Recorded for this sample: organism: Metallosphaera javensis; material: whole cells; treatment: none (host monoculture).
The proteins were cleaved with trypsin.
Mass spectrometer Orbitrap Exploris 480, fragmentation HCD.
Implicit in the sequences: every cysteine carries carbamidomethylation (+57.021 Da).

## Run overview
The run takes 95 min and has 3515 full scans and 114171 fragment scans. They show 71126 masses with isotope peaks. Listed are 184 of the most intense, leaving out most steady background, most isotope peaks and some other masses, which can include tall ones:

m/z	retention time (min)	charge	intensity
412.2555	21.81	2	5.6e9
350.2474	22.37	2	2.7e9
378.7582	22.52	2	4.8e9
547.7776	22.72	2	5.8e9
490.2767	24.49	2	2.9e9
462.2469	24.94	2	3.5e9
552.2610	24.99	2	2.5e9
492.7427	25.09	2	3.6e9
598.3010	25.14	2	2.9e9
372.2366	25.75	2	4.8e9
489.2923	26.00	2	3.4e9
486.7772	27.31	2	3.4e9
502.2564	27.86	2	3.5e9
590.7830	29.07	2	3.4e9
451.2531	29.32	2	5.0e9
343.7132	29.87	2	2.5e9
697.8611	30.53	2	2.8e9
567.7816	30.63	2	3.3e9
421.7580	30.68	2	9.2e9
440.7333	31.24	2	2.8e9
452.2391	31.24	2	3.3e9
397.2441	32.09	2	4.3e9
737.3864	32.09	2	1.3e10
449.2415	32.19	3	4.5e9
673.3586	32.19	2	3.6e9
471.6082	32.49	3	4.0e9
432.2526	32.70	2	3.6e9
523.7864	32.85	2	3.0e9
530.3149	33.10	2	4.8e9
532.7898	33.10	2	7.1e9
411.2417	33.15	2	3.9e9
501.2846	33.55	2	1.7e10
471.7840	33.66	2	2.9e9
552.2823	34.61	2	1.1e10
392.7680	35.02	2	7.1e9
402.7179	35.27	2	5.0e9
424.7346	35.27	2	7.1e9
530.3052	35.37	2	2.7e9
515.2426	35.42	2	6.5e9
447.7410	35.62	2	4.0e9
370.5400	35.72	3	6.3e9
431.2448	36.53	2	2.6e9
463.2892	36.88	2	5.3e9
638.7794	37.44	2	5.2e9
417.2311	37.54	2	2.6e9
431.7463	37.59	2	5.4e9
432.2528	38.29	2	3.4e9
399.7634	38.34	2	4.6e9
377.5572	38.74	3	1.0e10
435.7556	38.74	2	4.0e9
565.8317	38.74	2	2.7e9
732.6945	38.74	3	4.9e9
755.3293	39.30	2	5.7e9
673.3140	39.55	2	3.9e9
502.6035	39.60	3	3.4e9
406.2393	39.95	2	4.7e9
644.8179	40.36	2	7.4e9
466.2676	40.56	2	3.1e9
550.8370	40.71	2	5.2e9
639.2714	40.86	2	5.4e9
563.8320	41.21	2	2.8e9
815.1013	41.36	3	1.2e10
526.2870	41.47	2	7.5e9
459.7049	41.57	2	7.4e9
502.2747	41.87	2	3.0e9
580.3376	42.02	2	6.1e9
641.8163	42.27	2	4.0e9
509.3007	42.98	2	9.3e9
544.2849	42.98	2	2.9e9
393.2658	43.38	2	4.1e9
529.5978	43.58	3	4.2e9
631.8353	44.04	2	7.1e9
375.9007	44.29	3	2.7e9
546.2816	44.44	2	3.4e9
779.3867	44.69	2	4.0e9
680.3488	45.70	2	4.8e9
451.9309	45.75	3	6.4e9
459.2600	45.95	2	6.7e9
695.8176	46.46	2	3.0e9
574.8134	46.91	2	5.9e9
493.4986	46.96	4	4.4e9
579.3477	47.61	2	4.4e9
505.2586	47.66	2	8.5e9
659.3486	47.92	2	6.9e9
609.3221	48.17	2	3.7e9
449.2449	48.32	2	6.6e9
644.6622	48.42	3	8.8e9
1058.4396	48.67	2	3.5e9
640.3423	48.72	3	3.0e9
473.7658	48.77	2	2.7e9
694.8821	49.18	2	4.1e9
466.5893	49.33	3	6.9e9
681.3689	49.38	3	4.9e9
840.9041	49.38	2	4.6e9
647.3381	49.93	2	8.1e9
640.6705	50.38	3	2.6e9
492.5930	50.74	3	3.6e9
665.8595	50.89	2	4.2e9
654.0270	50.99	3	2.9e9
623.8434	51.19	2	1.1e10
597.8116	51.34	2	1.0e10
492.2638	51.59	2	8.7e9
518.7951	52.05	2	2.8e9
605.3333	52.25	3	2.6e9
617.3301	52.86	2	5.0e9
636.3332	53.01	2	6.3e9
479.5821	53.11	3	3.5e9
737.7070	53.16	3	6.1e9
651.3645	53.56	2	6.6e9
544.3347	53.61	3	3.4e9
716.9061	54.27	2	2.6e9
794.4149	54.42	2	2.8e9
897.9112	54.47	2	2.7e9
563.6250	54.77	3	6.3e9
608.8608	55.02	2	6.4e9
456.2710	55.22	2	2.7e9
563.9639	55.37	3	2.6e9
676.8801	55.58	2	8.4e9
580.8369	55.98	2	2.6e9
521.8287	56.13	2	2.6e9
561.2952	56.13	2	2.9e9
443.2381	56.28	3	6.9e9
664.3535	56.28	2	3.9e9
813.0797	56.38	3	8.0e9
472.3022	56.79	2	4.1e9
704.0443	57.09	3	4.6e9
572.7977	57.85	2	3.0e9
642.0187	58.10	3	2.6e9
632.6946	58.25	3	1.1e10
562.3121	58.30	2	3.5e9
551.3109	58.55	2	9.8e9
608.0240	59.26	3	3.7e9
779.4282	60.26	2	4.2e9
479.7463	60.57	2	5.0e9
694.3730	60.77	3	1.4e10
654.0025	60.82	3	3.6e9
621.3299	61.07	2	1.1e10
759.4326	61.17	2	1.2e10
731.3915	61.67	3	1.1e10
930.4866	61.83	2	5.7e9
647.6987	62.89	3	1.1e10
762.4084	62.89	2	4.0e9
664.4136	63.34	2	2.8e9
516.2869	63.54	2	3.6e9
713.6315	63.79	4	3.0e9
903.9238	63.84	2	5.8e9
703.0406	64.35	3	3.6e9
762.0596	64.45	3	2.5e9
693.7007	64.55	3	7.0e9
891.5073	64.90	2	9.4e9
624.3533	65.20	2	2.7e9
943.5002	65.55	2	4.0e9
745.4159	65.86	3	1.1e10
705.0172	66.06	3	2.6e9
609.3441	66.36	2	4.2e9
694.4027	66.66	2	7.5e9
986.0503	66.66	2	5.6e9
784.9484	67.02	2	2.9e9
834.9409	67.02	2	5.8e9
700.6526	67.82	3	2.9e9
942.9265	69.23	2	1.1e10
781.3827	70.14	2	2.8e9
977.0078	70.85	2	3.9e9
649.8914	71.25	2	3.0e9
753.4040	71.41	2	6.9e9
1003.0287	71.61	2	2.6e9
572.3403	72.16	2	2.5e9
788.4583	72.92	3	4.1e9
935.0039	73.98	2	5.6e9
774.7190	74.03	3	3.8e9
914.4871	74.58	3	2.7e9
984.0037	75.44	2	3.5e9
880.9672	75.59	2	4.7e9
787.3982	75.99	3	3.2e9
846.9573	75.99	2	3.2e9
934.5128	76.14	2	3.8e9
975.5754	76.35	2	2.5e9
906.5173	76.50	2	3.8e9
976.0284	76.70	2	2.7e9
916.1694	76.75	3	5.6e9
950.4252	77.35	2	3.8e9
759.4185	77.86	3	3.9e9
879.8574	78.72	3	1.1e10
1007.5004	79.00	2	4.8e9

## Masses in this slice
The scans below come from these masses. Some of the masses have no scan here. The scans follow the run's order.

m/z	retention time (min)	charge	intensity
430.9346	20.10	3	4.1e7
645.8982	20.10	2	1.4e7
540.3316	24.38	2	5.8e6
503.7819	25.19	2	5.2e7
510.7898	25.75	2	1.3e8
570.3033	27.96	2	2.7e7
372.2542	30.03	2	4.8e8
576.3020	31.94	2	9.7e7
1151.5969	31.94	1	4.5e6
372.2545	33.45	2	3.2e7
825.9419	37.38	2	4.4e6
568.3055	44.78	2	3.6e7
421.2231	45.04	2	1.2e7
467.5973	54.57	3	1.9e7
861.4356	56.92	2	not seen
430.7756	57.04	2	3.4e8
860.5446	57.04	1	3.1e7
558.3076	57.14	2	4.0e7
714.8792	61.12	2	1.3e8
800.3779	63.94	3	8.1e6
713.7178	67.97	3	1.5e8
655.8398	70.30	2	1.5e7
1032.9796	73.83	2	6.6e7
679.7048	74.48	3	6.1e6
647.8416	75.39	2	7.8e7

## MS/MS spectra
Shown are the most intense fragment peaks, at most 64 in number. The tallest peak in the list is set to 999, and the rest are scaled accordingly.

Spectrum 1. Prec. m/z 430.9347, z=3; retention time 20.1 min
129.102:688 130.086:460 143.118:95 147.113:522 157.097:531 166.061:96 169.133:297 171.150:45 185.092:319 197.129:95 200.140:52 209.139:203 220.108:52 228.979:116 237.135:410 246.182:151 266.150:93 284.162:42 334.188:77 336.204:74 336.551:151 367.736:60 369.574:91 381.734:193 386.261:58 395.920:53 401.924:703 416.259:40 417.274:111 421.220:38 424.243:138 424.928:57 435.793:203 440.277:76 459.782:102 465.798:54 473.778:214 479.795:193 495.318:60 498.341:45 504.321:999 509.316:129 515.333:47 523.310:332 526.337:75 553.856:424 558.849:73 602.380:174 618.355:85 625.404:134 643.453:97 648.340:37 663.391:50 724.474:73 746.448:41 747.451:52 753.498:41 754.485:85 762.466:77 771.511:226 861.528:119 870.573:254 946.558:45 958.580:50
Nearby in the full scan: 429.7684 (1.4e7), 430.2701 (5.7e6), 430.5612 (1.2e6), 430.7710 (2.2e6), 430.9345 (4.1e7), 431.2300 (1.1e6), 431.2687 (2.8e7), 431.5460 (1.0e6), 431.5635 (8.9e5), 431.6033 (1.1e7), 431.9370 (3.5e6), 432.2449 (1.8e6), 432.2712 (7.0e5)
Rank 1: SPVHVQGK[+14.0157]VVVK
Chance of being right: 0.85
Ions assigned: 129.102 -> y1-H2O | 130.086 -> y1-NH3 | 147.113 -> y1 | 157.097 -> a2 | 169.133 -> internal-PV-CO | 185.092 -> b2 | 197.129 -> internal-PV | 200.140 -> internal-GK[+14.0157] | 209.139 -> internal-VH-CO | 237.135 -> internal-VH | 246.182 -> y2 | 266.150 -> b3-H2O | 284.162 -> b3 | 334.188 -> internal-PVH | 336.204 -> internal-VHV | 336.551 -> y9^3 | 369.574 -> y10^3 | 386.261 -> y7^2 | 401.924 -> y11^3 | 421.220 -> b4 | 424.243 -> b8^2 | 424.928 -> parent-H2O^3 | 435.793 -> y8^2 | 473.778 -> b9^2 | 504.321 -> y9^2 | 523.310 -> b10^2 | 553.856 -> y10^2 | 602.380 -> y11^2 | 643.453 -> y6 | 648.340 -> b6 | 754.485 -> y7-NH3 | 771.511 -> y7 | 870.573 -> y8 | 946.558 -> b9

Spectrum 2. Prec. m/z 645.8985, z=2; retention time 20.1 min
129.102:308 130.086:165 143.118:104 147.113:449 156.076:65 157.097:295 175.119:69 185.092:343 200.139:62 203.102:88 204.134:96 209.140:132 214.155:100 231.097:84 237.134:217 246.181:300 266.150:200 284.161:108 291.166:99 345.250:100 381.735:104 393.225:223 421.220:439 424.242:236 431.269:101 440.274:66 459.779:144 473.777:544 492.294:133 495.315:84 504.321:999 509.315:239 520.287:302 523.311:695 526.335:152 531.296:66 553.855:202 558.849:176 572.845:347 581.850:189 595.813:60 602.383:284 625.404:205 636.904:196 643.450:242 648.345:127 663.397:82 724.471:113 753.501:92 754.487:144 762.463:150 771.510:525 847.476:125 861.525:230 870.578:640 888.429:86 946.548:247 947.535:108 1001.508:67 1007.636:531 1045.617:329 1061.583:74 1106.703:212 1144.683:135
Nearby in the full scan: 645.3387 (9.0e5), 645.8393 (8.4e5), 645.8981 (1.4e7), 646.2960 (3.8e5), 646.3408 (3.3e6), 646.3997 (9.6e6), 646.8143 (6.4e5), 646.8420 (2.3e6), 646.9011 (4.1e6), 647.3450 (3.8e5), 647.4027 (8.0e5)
The same neutral mass as scan 1, at another charge and at about the same time. Recurring here: that scan's y1, y2, y6, y7, y8, y9^2, y10^2 and y11^2.
Rank 1: SPVHVQGK[+14.0157]VVVK
Chance of being right: 0.90
Ions assigned: 129.102 -> y1-H2O | 130.086 -> y1-NH3 | 147.113 -> y1 | 157.097 -> a2 | 185.092 -> b2 | 200.139 -> internal-GK[+14.0157] | 209.140 -> internal-VH-CO | 237.134 -> internal-VH | 246.181 -> y2 | 266.150 -> b3-H2O | 284.161 -> b3 | 345.250 -> y3 | 393.225 -> a4 | 421.220 -> b4 | 424.242 -> b8^2 | 473.777 -> b9^2 | 492.294 -> a5 | 504.321 -> y9^2 | 520.287 -> b5 | 523.311 -> b10^2 | 553.855 -> y10^2 | 572.845 -> b11^2 | 602.383 -> y11^2 | 643.450 -> y6 | 648.345 -> b6 | 754.487 -> y7-NH3 | 771.510 -> y7 | 847.476 -> b8 | 870.578 -> y8 | 946.548 -> b9 | 1007.636 -> y9 | 1045.617 -> b10 | 1106.703 -> y10 | 1144.683 -> b11

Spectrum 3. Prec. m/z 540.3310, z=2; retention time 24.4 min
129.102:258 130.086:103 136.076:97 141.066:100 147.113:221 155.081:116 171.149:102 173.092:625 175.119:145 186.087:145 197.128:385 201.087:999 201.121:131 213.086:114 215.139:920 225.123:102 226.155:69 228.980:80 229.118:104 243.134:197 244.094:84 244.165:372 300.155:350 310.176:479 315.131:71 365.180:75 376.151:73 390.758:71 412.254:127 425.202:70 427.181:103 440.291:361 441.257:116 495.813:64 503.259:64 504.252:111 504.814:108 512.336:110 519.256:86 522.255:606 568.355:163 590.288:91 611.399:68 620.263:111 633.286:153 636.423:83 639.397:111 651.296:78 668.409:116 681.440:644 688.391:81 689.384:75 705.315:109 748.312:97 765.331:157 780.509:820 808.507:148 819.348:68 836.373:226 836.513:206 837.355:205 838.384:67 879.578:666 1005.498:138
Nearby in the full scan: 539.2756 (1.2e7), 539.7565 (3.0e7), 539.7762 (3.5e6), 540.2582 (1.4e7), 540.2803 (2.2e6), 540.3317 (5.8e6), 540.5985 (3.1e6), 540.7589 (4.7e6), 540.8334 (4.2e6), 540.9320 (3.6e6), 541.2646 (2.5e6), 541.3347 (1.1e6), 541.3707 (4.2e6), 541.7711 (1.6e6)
Rank 1: AEVVLRPAPK
Chance of being right: 0.99
Ions assigned: 129.102 -> y1-H2O | 130.086 -> y1-NH3 | 147.113 -> y1 | 173.092 -> a2 | 201.087 -> b2 | 201.121 -> internal-EV-CO | 226.155 -> y2-H2O | 229.118 -> internal-EV | 244.165 -> y2 | 300.155 -> b3 | 390.758 -> y7^2 | 412.254 -> y4 | 440.291 -> y8^2 | 495.813 -> y9-H2O^2 | 504.814 -> y9^2 | 568.355 -> y5 | 668.409 -> b6 | 681.440 -> y6 | 780.509 -> y7 | 879.578 -> y8

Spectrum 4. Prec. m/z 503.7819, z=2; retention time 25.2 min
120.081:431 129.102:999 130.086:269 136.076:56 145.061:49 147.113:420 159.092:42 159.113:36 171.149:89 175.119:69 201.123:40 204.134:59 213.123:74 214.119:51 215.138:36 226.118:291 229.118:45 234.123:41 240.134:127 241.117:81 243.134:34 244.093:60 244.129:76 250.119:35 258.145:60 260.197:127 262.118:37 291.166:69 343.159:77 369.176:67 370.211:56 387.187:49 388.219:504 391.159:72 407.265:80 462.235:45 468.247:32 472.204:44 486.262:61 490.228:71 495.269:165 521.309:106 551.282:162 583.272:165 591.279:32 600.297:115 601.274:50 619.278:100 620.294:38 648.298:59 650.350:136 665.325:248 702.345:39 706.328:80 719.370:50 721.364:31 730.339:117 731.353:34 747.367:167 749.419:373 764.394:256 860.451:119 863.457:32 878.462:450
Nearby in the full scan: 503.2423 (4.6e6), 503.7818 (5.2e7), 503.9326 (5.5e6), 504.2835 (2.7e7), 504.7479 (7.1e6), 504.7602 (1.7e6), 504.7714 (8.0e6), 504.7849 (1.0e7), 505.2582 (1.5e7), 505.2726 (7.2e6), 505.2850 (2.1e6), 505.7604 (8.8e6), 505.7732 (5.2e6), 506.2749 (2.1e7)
Rank 1: KEVENFIK
Chance of being right: 0.99
Ions assigned: 120.081 -> immonium F | 129.102 -> y1-H2O | 130.086 -> y1-NH3 | 147.113 -> y1 | 201.123 -> internal-EV-CO | 229.118 -> internal-EV | 234.123 -> internal-NF-CO | 240.134 -> b2-H2O | 241.117 -> b2-NH3 | 244.093 -> internal-EN | 258.145 -> b2 | 260.197 -> y2 | 262.118 -> internal-NF | 343.159 -> internal-VEN | 391.159 -> internal-ENF | 407.265 -> y3 | 468.247 -> b4-H2O | 472.204 -> internal-EVEN | 490.228 -> internal-VENF | 495.269 -> parent-NH3^2 | 521.309 -> y4 | 583.272 -> b5-NH3 | 600.297 -> b5 | 650.350 -> y5 | 719.370 -> a6 | 730.339 -> b6-NH3 | 747.367 -> b6 | 749.419 -> y6 | 860.451 -> b7 | 878.462 -> y7

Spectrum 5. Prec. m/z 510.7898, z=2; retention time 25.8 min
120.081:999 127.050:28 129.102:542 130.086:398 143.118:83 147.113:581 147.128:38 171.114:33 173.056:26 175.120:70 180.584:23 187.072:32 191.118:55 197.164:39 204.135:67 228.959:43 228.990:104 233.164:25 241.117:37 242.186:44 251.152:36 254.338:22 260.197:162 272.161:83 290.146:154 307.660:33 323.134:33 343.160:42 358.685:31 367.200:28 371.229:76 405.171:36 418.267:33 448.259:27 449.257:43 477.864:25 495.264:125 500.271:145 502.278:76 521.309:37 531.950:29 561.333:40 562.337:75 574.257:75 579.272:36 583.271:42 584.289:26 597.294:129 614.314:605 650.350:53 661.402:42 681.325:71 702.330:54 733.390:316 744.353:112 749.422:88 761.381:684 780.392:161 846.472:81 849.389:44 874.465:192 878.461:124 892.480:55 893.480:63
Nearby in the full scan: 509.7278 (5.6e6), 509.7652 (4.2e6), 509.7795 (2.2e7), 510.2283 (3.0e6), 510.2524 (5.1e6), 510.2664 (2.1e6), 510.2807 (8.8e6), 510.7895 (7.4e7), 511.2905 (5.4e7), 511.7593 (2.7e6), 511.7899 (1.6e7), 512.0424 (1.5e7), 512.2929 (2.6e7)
Compared with scan 4, the neutral mass is about 14.02 Da heavier. The peaks in common include scan 4's y1, y2, y4, y5, y6 and y7. Moved by the same mass: that scan's b2 to 272.161, b5 to 614.314, b6 to 761.381, b7 to 874.465.
Rank 1: K[+14.0157]EVENFIK
Chance of being right: 0.85
Ions assigned: 120.081 -> immonium F | 129.102 -> y1-H2O | 130.086 -> y1-NH3 | 147.113 -> y1 | 242.186 -> y2-H2O | 260.197 -> y2 | 272.161 -> b2 | 307.660 -> b5^2 | 343.160 -> internal-VEN | 371.229 -> b3 | 500.271 -> b4 | 502.278 -> parent-NH3^2 | 521.309 -> y4 | 597.294 -> b5-NH3 | 614.314 -> b5 | 650.350 -> y5 | 733.390 -> a6 | 744.353 -> b6-NH3 | 749.422 -> y6 | 761.381 -> b6 | 846.472 -> a7 | 874.465 -> b7 | 878.461 -> y7

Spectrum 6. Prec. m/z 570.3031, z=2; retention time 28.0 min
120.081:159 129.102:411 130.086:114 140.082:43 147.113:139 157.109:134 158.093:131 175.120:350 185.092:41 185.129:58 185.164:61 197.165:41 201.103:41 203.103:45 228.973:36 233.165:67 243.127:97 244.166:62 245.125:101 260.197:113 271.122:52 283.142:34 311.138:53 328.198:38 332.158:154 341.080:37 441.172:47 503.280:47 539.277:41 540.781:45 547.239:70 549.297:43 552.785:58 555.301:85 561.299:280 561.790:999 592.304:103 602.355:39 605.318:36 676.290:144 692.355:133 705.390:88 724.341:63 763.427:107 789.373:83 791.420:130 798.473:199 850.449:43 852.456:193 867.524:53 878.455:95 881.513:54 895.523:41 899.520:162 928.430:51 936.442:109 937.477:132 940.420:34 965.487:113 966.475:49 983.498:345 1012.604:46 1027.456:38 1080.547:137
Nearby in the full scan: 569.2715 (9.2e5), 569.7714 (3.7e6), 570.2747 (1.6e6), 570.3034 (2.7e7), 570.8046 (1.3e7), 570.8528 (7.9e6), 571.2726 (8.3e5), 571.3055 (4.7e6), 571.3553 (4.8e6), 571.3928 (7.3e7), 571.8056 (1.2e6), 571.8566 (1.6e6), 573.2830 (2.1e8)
Rank 1: RMFLGSVSSR
Chance of being right: 0.99
Ions assigned: 120.081 -> immonium F | 157.109 -> y1-H2O | 158.093 -> y1-NH3 | 175.120 -> y1 | 245.125 -> y2-NH3 | 271.122 -> b2-NH3 | 332.158 -> y3-NH3 | 561.299 -> parent-H2O^2 | 561.790 -> parent-NH3^2 | 592.304 -> y6 | 605.318 -> b5 | 692.355 -> b6 | 705.390 -> y7 | 763.427 -> a7 | 791.420 -> b7 | 852.456 -> y8 | 878.455 -> b8 | 965.487 -> b9 | 966.475 -> y9-NH3 | 983.498 -> y9

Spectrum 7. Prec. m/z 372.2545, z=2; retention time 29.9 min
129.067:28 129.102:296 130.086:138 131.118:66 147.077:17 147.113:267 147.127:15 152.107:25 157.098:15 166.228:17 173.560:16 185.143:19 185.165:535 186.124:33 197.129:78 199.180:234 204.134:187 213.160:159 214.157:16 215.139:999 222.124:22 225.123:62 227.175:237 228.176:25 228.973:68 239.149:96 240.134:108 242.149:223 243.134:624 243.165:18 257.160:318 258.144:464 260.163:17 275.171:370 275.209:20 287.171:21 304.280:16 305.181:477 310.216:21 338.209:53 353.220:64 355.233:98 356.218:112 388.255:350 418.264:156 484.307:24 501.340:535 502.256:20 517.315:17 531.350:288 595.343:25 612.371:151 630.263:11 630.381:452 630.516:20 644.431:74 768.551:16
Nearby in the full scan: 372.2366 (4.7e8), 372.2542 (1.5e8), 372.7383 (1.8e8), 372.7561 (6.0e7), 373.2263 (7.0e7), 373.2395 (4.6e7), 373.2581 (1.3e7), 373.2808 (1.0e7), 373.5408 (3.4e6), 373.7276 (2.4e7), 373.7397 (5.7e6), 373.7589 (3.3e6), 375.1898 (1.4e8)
Rank 1: VIIITGK
Chance of being right: 0.75
Lower-ranked matches: VLLITGK (0.20)
The I/L forms fit the peaks equally well.
Ions assigned (top candidate): 129.102 -> y1-H2O | 130.086 -> y1-NH3 | 147.113 -> y1 | 185.165 -> a2 | 186.124 -> y2-H2O | 204.134 -> y2 | 213.160 -> b2 | 287.171 -> y3-H2O | 305.181 -> y3 | 418.264 -> y4 | 531.350 -> y5 | 644.431 -> y6

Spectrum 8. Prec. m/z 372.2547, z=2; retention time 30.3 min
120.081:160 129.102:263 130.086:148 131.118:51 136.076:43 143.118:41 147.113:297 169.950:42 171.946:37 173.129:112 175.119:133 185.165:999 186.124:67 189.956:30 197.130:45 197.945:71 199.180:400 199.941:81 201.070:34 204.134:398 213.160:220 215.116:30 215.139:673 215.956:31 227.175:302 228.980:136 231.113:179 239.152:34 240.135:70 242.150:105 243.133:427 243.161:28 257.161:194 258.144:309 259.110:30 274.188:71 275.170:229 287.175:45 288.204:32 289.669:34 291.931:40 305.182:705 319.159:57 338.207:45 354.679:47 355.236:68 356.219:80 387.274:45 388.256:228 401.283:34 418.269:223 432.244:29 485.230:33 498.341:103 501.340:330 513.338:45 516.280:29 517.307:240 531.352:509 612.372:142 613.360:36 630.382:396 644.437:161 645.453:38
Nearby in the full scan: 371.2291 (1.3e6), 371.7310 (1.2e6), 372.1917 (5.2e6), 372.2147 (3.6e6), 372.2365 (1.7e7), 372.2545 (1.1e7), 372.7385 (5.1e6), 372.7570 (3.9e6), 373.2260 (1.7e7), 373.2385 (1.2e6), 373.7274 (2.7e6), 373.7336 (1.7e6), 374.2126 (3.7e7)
Rank 1: VIIITGK
Chance of being right: 0.75
Lower-ranked matches: VLLITGK (0.20)
The I/L forms fit the peaks equally well.
Ions assigned (top candidate): 129.102 -> y1-H2O | 130.086 -> y1-NH3 | 147.113 -> y1 | 185.165 -> a2 | 186.124 -> y2-H2O | 204.134 -> y2 | 213.160 -> b2 | 287.175 -> y3-H2O | 305.182 -> y3 | 418.269 -> y4 | 513.338 -> y5-H2O | 531.352 -> y5 | 644.437 -> y6

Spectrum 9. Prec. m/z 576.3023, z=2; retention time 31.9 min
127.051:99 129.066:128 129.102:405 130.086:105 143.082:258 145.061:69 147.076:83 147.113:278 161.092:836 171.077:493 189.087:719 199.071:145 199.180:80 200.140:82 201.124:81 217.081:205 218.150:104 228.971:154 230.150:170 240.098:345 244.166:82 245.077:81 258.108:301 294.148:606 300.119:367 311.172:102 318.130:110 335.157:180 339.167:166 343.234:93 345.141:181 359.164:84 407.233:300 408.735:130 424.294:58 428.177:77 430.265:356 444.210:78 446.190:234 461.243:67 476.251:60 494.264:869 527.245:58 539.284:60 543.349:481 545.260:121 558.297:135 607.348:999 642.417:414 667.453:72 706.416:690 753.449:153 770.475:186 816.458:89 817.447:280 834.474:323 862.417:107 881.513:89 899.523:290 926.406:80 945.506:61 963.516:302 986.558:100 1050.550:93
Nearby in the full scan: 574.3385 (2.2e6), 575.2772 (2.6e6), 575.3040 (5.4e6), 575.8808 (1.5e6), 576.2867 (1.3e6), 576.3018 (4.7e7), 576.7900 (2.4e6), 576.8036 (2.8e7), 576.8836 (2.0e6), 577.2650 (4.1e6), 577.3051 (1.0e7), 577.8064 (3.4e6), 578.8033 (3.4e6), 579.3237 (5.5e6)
Rank 1: TSEQVLSLM[+15.9949]K
Chance of being right: 0.99
Ions assigned: 129.102 -> y1-H2O | 130.086 -> y1-NH3 | 147.113 -> y1 | 161.092 -> a2 | 171.077 -> b2-H2O | 189.087 -> b2 | 199.071 -> internal-SE-H2O | 201.124 -> internal-LS | 217.081 -> internal-SE | 230.150 -> y2-CH4SO | 240.098 -> internal-EQ-H2O | 258.108 -> internal-EQ | 294.148 -> y2 | 300.119 -> b3-H2O | 318.130 -> b3 | 343.234 -> y3-CH4SO | 345.141 -> internal-SEQ | 407.233 -> y3 | 408.735 -> y7-H2O^2 | 428.177 -> b4-H2O | 430.265 -> y4-CH4SO | 444.210 -> internal-SEQV | 446.190 -> b4 | 461.243 -> internal-LSLM[+15.9949] | 476.251 -> y4-H2O | 494.264 -> y4 | 527.245 -> b5-H2O | 543.349 -> y5-CH4SO | 545.260 -> b5 | 607.348 -> y5 | 642.417 -> y6-CH4SO | 706.416 -> y6 | 770.475 -> y7-CH4SO | 816.458 -> y7-H2O | 817.447 -> y7-NH3 | 834.474 -> y7 | 899.523 -> y8-CH4SO | 945.506 -> y8-H2O | 963.516 -> y8 | 986.558 -> y9-CH4SO | 1050.550 -> y9

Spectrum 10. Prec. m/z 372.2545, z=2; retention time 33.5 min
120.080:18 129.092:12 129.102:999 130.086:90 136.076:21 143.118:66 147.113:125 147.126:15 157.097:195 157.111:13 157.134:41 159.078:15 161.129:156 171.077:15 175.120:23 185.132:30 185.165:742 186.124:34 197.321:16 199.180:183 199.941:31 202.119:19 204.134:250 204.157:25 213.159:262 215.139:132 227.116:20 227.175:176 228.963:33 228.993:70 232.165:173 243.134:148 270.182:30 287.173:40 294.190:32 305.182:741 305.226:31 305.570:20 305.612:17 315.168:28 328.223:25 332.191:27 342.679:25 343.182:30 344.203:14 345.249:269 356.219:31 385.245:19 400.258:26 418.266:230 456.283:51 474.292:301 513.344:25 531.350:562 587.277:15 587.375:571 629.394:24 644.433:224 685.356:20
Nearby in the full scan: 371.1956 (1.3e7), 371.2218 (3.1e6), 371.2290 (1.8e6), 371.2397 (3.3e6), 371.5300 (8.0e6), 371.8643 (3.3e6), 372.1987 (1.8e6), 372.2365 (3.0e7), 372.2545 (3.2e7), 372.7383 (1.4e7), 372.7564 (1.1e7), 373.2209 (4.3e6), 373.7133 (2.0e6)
Rank 1: VIIITGK
Chance of being right: 0.80
Lower-ranked matches: VLLITGK (0.20)
The I/L forms fit the peaks equally well.
Ions assigned (top candidate): 129.102 -> y1-H2O | 130.086 -> y1-NH3 | 147.113 -> y1 | 185.165 -> a2 | 186.124 -> y2-H2O | 199.180 -> internal-II-CO | 204.134 -> y2 | 213.159 -> b2 | 215.139 -> internal-IT | 227.175 -> internal-II | 287.173 -> y3-H2O | 305.182 -> y3 | 328.223 -> internal-IIT | 385.245 -> internal-IITG | 400.258 -> y4-H2O | 418.266 -> y4 | 513.344 -> y5-H2O | 531.350 -> y5 | 644.433 -> y6

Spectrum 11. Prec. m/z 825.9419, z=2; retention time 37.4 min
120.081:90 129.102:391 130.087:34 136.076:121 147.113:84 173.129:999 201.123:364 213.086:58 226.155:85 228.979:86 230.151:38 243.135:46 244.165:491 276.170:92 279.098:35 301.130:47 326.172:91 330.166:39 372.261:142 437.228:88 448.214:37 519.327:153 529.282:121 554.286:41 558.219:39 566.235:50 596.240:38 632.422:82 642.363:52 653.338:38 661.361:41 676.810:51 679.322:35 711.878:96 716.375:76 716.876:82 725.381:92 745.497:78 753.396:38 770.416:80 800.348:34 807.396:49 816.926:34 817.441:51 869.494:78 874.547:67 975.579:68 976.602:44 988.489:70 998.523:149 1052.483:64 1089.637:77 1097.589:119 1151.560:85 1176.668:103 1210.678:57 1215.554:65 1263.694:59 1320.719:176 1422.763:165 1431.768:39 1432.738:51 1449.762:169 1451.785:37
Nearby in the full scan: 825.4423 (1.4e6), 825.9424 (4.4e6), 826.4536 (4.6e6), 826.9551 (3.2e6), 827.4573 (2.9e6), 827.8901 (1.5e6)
Rank 1: SIEGSSNTELIFKPK isolated at M+1
Chance of being right: 0.99
Ions assigned: 120.081 -> immonium F | 129.102 -> y1-H2O | 130.087 -> y1-NH3 | 147.113 -> y1 | 173.129 -> a2 | 201.123 -> b2 | 226.155 -> y2-H2O | 243.135 -> internal-IE | 244.165 -> y2 | 276.170 -> internal-FK | 330.166 -> b3 | 372.261 -> y3 | 519.327 -> y4 | 716.375 -> y13-H2O^2 | 716.876 -> y13-NH3^2 | 725.381 -> y13^2 | 745.497 -> y6 | 816.926 -> parent-NH3^2 | 874.547 -> y7 | 975.579 -> y8 | 1089.637 -> y9 | 1176.668 -> y10 | 1263.694 -> y11 | 1320.719 -> y12 | 1432.738 -> y13-NH3 | 1449.762 -> y13

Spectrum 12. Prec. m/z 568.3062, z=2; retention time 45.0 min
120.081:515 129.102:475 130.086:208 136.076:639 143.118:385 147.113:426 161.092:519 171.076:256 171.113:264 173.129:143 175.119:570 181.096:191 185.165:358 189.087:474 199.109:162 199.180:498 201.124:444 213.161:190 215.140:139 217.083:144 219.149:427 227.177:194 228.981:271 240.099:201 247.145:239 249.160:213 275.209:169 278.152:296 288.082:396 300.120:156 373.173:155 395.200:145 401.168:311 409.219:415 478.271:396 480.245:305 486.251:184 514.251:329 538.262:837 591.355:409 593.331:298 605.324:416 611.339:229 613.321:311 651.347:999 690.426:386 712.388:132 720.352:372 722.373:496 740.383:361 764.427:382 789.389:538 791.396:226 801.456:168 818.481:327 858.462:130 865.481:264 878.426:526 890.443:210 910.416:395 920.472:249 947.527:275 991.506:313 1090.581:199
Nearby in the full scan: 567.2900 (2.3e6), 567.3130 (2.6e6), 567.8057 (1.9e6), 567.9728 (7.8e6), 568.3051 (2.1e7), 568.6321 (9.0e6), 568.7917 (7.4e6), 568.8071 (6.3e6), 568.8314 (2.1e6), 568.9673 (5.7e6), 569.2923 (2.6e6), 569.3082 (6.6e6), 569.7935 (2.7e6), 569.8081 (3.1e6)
Compared with scan 9, this peptide measures about 15.99 Da lighter. Recurring here: that scan's b2 and y1. Moved by the same mass: that scan's y2 to 278.152, y4 to 478.271, y5 to 591.355, y6 to 690.426, y7 to 818.481.
Rank 1: TSEQVLSLMK
Chance of being right: 0.99
Ions assigned: 129.102 -> y1-H2O | 130.086 -> y1-NH3 | 147.113 -> y1 | 161.092 -> a2 | 171.076 -> b2-H2O | 189.087 -> b2 | 278.152 -> y2 | 300.120 -> b3-H2O | 478.271 -> y4 | 591.355 -> y5 | 690.426 -> y6 | 801.456 -> y7-NH3 | 818.481 -> y7 | 858.462 -> b8 | 947.527 -> y8

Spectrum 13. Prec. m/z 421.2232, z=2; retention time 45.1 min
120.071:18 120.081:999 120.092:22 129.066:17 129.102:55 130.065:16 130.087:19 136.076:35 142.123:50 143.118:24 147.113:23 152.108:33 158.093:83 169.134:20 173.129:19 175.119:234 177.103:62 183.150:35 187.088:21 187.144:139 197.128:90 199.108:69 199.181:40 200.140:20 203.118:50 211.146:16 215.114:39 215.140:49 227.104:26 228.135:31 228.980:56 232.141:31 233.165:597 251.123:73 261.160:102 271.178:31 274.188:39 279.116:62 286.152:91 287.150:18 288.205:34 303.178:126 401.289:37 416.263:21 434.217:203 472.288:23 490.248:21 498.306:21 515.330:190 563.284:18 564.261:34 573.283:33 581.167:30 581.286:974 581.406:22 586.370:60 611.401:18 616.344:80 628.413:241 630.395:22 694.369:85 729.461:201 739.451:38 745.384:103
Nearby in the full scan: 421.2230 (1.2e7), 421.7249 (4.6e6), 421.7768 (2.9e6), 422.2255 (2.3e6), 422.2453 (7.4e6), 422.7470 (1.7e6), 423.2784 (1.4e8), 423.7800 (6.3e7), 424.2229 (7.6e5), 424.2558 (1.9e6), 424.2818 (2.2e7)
Rank 1: FIFMAGR
Chance of being right: 0.99
Ions assigned: 120.081 -> immonium F | 129.066 -> internal-AG | 158.093 -> y1-NH3 | 175.119 -> y1 | 215.114 -> y2-NH3 | 232.141 -> y2 | 233.165 -> a2 | 251.123 -> internal-FM-CO | 261.160 -> b2 | 279.116 -> internal-FM | 286.152 -> y3-NH3 | 303.178 -> y3 | 434.217 -> y4 | 564.261 -> y5-NH3 | 581.286 -> y5 | 694.369 -> y6

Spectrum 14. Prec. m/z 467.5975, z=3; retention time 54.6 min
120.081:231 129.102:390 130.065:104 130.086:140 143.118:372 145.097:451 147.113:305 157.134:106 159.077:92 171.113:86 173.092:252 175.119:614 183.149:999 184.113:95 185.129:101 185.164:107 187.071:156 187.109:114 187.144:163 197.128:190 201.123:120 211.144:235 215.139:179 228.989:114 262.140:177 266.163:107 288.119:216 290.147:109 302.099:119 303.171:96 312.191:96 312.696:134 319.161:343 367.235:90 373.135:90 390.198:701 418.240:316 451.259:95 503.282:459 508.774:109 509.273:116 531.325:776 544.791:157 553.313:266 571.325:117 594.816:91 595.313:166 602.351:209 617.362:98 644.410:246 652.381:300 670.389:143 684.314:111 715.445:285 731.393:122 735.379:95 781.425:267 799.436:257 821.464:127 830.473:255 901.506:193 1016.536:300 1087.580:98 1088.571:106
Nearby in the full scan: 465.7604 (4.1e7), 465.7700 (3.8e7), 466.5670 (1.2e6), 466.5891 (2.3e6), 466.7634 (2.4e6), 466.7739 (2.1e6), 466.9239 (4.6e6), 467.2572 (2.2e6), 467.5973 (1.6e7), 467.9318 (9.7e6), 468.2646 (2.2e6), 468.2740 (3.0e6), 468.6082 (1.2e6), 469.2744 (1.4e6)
Rank 1: EIK[+14.0157]WVEVLAGDK
Chance of being right: 0.65
Lower-ranked matches: E[+14.0157]IKWVEVLAGDK (0.20)
The doubt is over which residue is modified.
Ions assigned (top candidate): 129.102 -> y1-H2O | 130.086 -> y1-NH3 | 147.113 -> y1 | 215.139 -> a2 | 262.140 -> y2 | 319.161 -> y3 | 367.235 -> b3-H2O | 390.198 -> y4 | 503.282 -> y5 | 508.774 -> y9^2 | 509.273 -> y9^2 M+1 | 553.313 -> b4-H2O | 571.325 -> b4 | 602.351 -> y6 | 652.381 -> b5-H2O | 670.389 -> b5 | 731.393 -> y7 | 781.425 -> b6-H2O | 799.436 -> b6 | 1016.536 -> y9

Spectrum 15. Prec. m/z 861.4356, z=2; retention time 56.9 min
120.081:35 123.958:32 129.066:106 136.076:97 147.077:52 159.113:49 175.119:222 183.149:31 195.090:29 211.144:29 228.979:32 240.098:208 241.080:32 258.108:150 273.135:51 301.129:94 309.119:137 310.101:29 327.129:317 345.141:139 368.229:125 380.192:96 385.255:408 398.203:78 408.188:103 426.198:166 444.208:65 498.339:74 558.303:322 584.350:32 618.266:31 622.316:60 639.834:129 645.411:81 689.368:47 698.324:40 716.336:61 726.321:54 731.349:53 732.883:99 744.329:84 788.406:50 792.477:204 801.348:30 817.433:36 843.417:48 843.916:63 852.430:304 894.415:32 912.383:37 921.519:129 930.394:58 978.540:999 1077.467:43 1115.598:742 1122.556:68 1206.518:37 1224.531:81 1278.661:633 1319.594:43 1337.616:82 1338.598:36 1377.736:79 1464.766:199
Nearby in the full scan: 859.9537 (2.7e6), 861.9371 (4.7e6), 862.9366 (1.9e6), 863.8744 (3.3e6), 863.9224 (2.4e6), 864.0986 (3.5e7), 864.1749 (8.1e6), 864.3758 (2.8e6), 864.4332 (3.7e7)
Rank 1: EQSVYHGEFFIPLR
Chance of being right: 0.99
Ions assigned: 120.081 -> immonium F | 136.076 -> immonium Y | 175.119 -> y1 | 183.149 -> internal-IP-CO | 195.090 -> internal-HG | 211.144 -> internal-IP | 240.098 -> b2-H2O | 241.080 -> b2-NH3 | 258.108 -> b2 | 273.135 -> internal-YH-CO | 301.129 -> internal-YH | 327.129 -> b3-H2O | 345.141 -> b3 | 368.229 -> y3-NH3 | 385.255 -> y3 | 426.198 -> b4-H2O | 444.208 -> b4 | 498.339 -> y4 | 558.303 -> y9^2 | 639.834 -> y10^2 | 645.411 -> y5 | 689.368 -> y11^2 | 716.336 -> a6 | 726.321 -> b6-H2O | 732.883 -> y12^2 | 744.329 -> b6 | 788.406 -> y13-NH3^2 | 792.477 -> y6 | 801.348 -> b7 | 852.430 -> parent-H2O^2 | 912.383 -> b8-H2O | 921.519 -> y7 | 930.394 -> b8 | 978.540 -> y8 | 1077.467 -> b9 | 1115.598 -> y9 | 1206.518 -> b10-H2O | 1224.531 -> b10 | 1278.661 -> y10 | 1319.594 -> b11-H2O | 1337.616 -> b11 | 1377.736 -> y11 | 1464.766 -> y12

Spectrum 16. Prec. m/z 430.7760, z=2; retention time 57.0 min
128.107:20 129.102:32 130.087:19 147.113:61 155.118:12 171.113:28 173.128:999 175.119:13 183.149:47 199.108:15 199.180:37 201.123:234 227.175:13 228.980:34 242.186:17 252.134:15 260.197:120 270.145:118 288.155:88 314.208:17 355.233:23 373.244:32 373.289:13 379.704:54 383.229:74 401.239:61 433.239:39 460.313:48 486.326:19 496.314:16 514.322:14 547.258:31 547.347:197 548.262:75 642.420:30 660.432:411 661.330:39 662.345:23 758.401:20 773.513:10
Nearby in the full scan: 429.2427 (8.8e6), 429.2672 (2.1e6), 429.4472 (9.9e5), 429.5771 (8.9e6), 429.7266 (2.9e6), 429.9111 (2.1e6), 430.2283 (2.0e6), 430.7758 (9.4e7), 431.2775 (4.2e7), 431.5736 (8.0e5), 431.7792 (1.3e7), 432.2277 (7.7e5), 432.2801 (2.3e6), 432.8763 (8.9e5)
Rank 1: SLLSSILK
Chance of being right: 0.95
Ions assigned: 129.102 -> y1-H2O | 130.087 -> y1-NH3 | 147.113 -> y1 | 173.128 -> a2 | 199.180 -> internal-LL-CO | 201.123 -> b2 | 227.175 -> internal-LL | 242.186 -> y2-H2O | 260.197 -> y2 | 270.145 -> internal-LSS-H2O | 288.155 -> internal-LSS | 314.208 -> b3 | 373.244 -> a4 | 383.229 -> b4-H2O | 401.239 -> b4 | 460.313 -> y4 | 547.347 -> y5 | 642.420 -> y6-H2O | 660.432 -> y6 | 773.513 -> y7

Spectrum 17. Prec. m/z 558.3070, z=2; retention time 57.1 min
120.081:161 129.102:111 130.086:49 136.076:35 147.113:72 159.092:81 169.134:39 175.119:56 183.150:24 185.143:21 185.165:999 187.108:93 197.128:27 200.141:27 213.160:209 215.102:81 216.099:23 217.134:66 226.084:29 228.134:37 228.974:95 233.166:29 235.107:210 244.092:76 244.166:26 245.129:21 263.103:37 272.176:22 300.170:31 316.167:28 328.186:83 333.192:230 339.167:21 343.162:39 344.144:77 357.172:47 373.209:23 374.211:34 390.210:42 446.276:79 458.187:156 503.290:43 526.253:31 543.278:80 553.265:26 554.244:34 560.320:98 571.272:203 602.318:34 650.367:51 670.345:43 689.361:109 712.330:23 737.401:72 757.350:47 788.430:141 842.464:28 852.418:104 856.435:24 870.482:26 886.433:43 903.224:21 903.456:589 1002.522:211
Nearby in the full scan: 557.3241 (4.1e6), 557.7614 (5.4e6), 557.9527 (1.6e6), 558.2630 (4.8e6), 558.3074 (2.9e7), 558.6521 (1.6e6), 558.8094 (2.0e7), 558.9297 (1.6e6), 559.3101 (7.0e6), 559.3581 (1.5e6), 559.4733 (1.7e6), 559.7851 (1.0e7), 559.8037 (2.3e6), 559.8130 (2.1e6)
Rank 1: IVDVENLWK
Chance of being right: 0.99
Ions assigned: 129.102 -> y1-H2O | 130.086 -> y1-NH3 | 147.113 -> y1 | 159.092 -> immonium W | 185.165 -> a2 | 187.108 -> internal-VD-CO | 200.141 -> internal-NL-CO | 213.160 -> b2 | 215.102 -> internal-VD | 216.099 -> internal-EN-CO | 226.084 -> internal-EN-H2O | 228.134 -> internal-NL | 244.092 -> internal-EN | 272.176 -> internal-LW-CO | 300.170 -> internal-LW | 316.167 -> y2-NH3 | 328.186 -> b3 | 333.192 -> y2 | 343.162 -> internal-VEN | 344.144 -> internal-DVE | 446.276 -> y3 | 458.187 -> internal-DVEN | 560.320 -> y4 | 670.345 -> b6 | 689.361 -> y5 | 788.430 -> y6 | 886.433 -> y7-NH3 | 903.456 -> y7 | 1002.522 -> y8
Probably mixed in: DFDSFLSQR, charge 2, m/z 557.76; its peaks: 175.119 -> y1 | 263.103 -> b2 | 390.210 -> y3 | 503.290 -> y4 | 650.367 -> y5 | 852.418 -> y7

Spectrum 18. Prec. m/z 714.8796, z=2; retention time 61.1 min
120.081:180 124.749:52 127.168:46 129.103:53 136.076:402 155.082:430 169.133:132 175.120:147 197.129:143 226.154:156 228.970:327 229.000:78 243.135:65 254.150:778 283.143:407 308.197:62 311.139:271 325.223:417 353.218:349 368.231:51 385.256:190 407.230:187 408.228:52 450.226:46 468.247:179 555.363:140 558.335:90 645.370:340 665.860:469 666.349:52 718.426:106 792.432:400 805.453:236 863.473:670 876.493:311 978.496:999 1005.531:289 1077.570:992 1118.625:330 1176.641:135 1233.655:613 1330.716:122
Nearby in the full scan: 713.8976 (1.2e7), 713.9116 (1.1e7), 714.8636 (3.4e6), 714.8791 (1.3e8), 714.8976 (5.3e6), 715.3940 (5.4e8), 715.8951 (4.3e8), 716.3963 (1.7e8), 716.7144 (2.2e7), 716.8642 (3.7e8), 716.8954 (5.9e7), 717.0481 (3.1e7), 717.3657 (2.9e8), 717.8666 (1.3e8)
Rank 1: YFLEASYAVPLR
Chance of being right: 0.99
Ions assigned: 120.081 -> immonium F | 136.076 -> immonium Y | 175.120 -> y1 | 283.143 -> a2 | 311.139 -> b2 | 368.231 -> y3-NH3 | 385.256 -> y3 | 555.363 -> y5 | 718.426 -> y6 | 805.453 -> y7 | 876.493 -> y8 | 1005.531 -> y9 | 1118.625 -> y10

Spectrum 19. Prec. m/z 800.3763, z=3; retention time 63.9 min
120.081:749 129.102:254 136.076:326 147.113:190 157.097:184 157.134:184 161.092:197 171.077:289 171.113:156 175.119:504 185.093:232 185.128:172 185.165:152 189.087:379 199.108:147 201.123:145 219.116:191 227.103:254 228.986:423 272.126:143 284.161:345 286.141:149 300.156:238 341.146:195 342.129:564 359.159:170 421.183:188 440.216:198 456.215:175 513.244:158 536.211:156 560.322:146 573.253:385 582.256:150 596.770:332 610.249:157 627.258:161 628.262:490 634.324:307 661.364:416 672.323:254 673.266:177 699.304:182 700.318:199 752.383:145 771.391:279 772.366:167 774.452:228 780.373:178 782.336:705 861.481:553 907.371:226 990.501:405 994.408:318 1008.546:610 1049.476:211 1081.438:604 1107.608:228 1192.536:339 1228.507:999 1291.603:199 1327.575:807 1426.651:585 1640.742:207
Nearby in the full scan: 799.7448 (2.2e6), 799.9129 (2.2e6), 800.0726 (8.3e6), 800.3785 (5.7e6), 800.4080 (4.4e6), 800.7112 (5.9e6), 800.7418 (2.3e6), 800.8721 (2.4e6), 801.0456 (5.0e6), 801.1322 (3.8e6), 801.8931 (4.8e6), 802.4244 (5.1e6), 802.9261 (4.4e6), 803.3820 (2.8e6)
Rank 1: TSLPSSSVDVVVFSSSFHDMDR
Chance of being right: 0.99
Ions assigned: 120.081 -> immonium F | 161.092 -> a2 | 171.077 -> b2-H2O | 175.119 -> y1 | 189.087 -> b2 | 272.126 -> internal-PSS | 284.161 -> b3-H2O | 359.159 -> internal-PSSS | 421.183 -> y3 | 536.211 -> y4 | 573.253 -> internal-PSSSVD | 673.266 -> y5 | 907.371 -> y7 | 994.408 -> y8 | 1049.476 -> y19^2 | 1081.438 -> y9 | 1228.507 -> y10 | 1327.575 -> y11 | 1426.651 -> y12 | 1640.742 -> y14

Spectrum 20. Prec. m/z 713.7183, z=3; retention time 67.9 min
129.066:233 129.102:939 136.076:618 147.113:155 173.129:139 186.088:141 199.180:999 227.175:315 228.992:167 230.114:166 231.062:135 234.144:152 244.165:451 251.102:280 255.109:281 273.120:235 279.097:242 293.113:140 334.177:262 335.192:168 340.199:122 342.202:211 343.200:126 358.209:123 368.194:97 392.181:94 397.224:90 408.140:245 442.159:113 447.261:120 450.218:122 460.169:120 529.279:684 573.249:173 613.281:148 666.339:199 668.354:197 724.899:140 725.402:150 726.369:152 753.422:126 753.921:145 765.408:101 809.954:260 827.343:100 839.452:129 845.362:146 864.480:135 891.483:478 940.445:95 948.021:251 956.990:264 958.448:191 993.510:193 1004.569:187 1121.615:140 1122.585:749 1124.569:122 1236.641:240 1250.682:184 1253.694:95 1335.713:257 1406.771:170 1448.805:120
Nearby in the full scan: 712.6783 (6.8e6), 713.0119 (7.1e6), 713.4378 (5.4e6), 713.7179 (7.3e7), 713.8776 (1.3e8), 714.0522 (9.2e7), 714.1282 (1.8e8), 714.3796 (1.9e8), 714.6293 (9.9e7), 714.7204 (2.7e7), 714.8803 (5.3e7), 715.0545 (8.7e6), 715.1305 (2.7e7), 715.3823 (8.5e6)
Rank 1: LLDYEVGVKPWLLYDTSK
Chance of being right: 0.99
Ions assigned: 129.102 -> y1-H2O | 136.076 -> immonium Y | 147.113 -> y1 | 199.180 -> a2 | 227.175 -> b2 | 234.144 -> y2 | 335.192 -> y3 | 342.202 -> b3 | 392.181 -> internal-LDY | 397.224 -> internal-PWL | 408.140 -> internal-DYE | 450.218 -> y4 | 613.281 -> y5 | 726.369 -> y6 | 753.422 -> y13^2 | 753.921 -> y13^2 M+1 | 839.452 -> y7 | 956.990 -> y16^2 | 1122.585 -> y9 | 1250.682 -> y10 | 1406.771 -> y12

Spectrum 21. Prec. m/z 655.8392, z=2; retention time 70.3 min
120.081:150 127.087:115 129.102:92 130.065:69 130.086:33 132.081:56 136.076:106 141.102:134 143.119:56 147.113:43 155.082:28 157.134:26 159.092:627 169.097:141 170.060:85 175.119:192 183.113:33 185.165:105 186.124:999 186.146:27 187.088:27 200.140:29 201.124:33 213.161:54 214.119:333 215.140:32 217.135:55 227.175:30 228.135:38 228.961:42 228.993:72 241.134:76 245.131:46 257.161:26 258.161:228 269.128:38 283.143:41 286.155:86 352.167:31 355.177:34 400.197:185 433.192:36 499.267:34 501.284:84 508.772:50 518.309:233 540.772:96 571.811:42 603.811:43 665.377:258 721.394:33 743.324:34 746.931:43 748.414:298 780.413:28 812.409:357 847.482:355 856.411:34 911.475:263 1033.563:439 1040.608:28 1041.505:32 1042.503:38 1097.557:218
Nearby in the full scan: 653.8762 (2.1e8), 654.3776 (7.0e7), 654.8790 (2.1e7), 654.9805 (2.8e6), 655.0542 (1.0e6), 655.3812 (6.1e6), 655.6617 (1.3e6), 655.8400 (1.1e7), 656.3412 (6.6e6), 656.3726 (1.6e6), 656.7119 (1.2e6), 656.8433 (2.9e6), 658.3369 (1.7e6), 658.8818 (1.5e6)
Rank 1: NVWVM[+15.9949]FPFVR
Chance of being right: 0.99
Ions assigned: 120.081 -> immonium F | 159.092 -> immonium W | 175.119 -> y1 | 186.124 -> a2 | 214.119 -> b2 | 257.161 -> y2-NH3 | 258.161 -> internal-VW-CO | 286.155 -> internal-VW | 400.197 -> b3 | 433.192 -> internal-WVM[+15.9949] | 499.267 -> b4 | 501.284 -> y4-NH3 | 518.309 -> y4 | 540.772 -> y8-NH3^2 | 665.377 -> y5 | 748.414 -> y6-CH4SO | 812.409 -> y6 | 847.482 -> y7-CH4SO | 911.475 -> y7 | 1033.563 -> y8-CH4SO | 1097.557 -> y8

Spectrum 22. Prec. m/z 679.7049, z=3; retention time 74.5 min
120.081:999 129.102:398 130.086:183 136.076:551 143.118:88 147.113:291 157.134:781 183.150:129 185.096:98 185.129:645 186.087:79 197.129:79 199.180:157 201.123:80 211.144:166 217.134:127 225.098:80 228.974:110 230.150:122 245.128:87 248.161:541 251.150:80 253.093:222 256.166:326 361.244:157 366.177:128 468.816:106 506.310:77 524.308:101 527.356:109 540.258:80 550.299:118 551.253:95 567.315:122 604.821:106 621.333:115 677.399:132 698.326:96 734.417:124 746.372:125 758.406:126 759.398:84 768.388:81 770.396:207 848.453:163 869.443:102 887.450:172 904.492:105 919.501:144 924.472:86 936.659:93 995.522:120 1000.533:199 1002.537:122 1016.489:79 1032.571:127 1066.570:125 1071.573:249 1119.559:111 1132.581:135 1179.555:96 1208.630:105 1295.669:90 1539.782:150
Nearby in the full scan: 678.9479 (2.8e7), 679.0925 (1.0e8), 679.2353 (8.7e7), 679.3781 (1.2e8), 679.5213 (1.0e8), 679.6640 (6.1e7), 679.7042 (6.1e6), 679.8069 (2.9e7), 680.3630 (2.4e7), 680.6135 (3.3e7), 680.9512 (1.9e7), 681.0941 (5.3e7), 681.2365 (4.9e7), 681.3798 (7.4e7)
Rank 1: none found

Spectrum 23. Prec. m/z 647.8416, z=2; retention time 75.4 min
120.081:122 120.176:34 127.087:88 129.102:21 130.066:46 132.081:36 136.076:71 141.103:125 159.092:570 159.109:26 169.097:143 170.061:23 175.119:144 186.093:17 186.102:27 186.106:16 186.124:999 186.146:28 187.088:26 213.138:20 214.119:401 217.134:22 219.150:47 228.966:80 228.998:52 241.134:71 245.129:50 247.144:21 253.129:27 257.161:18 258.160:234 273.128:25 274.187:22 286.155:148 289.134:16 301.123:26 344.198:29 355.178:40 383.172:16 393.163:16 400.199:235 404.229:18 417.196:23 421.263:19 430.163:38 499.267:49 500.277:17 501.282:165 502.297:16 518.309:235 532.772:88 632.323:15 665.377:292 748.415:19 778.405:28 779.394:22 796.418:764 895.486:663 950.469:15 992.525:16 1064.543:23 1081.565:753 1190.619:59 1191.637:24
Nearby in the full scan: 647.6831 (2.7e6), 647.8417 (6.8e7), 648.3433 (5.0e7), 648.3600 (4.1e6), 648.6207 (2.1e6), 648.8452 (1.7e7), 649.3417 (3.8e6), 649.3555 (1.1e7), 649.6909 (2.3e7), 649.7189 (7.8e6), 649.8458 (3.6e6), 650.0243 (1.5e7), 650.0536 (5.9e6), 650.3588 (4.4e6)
Compared with scan 21, the neutral mass is about 16.00 Da lighter. The peaks in common include that scan's b2, b3, b4, y1, y4 and y5. Shifted by that mass: scan 21's y6 to 796.418, y7 to 895.486, y8 to 1081.565.
Rank 1: NVWVMFPFVR
Chance of being right: 0.99
Ions assigned: 120.081 -> immonium F | 159.092 -> immonium W | 175.119 -> y1 | 186.124 -> a2 | 214.119 -> b2 | 217.134 -> internal-FP-CO | 219.150 -> internal-FV-CO | 245.129 -> internal-FP | 247.144 -> internal-FV | 257.161 -> y2-NH3 | 258.160 -> internal-VW-CO | 274.187 -> y2 | 286.155 -> internal-VW | 344.198 -> internal-PFV | 383.172 -> b3-NH3 | 400.199 -> b3 | 404.229 -> y3-NH3 | 417.196 -> internal-WVM | 499.267 -> b4 | 501.282 -> y4-NH3 | 518.309 -> y4 | 532.772 -> y8-NH3^2 | 665.377 -> y5 | 779.394 -> y6-NH3 | 796.418 -> y6 | 895.486 -> y7 | 1064.543 -> y8-NH3 | 1081.565 -> y8

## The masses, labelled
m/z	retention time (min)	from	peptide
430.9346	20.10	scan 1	SPVHVQGK[+14.0157]VVVK
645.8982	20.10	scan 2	SPVHVQGK[+14.0157]VVVK
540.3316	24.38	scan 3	AEVVLRPAPK
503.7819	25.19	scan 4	KEVENFIK
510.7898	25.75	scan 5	K[+14.0157]EVENFIK
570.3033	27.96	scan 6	RMFLGSVSSR
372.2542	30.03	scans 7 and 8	VIIITGK (I or L uncertain)
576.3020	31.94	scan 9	TSEQVLSLM[+15.9949]K
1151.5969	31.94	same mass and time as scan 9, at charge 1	TSEQVLSLM[+15.9949]K
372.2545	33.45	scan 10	VIIITGK (I or L uncertain)
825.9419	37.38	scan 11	SIEGSSNTELIFKPK isolated at M+1
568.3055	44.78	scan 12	TSEQVLSLMK
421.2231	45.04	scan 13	FIFMAGR
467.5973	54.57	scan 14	EIK[+14.0157]WVEVLAGDK (site uncertain)
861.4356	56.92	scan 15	EQSVYHGEFFIPLR
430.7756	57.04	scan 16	SLLSSILK
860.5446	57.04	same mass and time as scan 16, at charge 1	SLLSSILK
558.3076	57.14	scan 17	IVDVENLWK
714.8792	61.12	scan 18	YFLEASYAVPLR
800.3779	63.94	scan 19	TSLPSSSVDVVVFSSSFHDMDR
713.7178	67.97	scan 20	LLDYEVGVKPWLLYDTSK
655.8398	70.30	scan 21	NVWVM[+15.9949]FPFVR
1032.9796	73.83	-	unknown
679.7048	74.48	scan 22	unknown
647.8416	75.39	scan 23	NVWVMFPFVR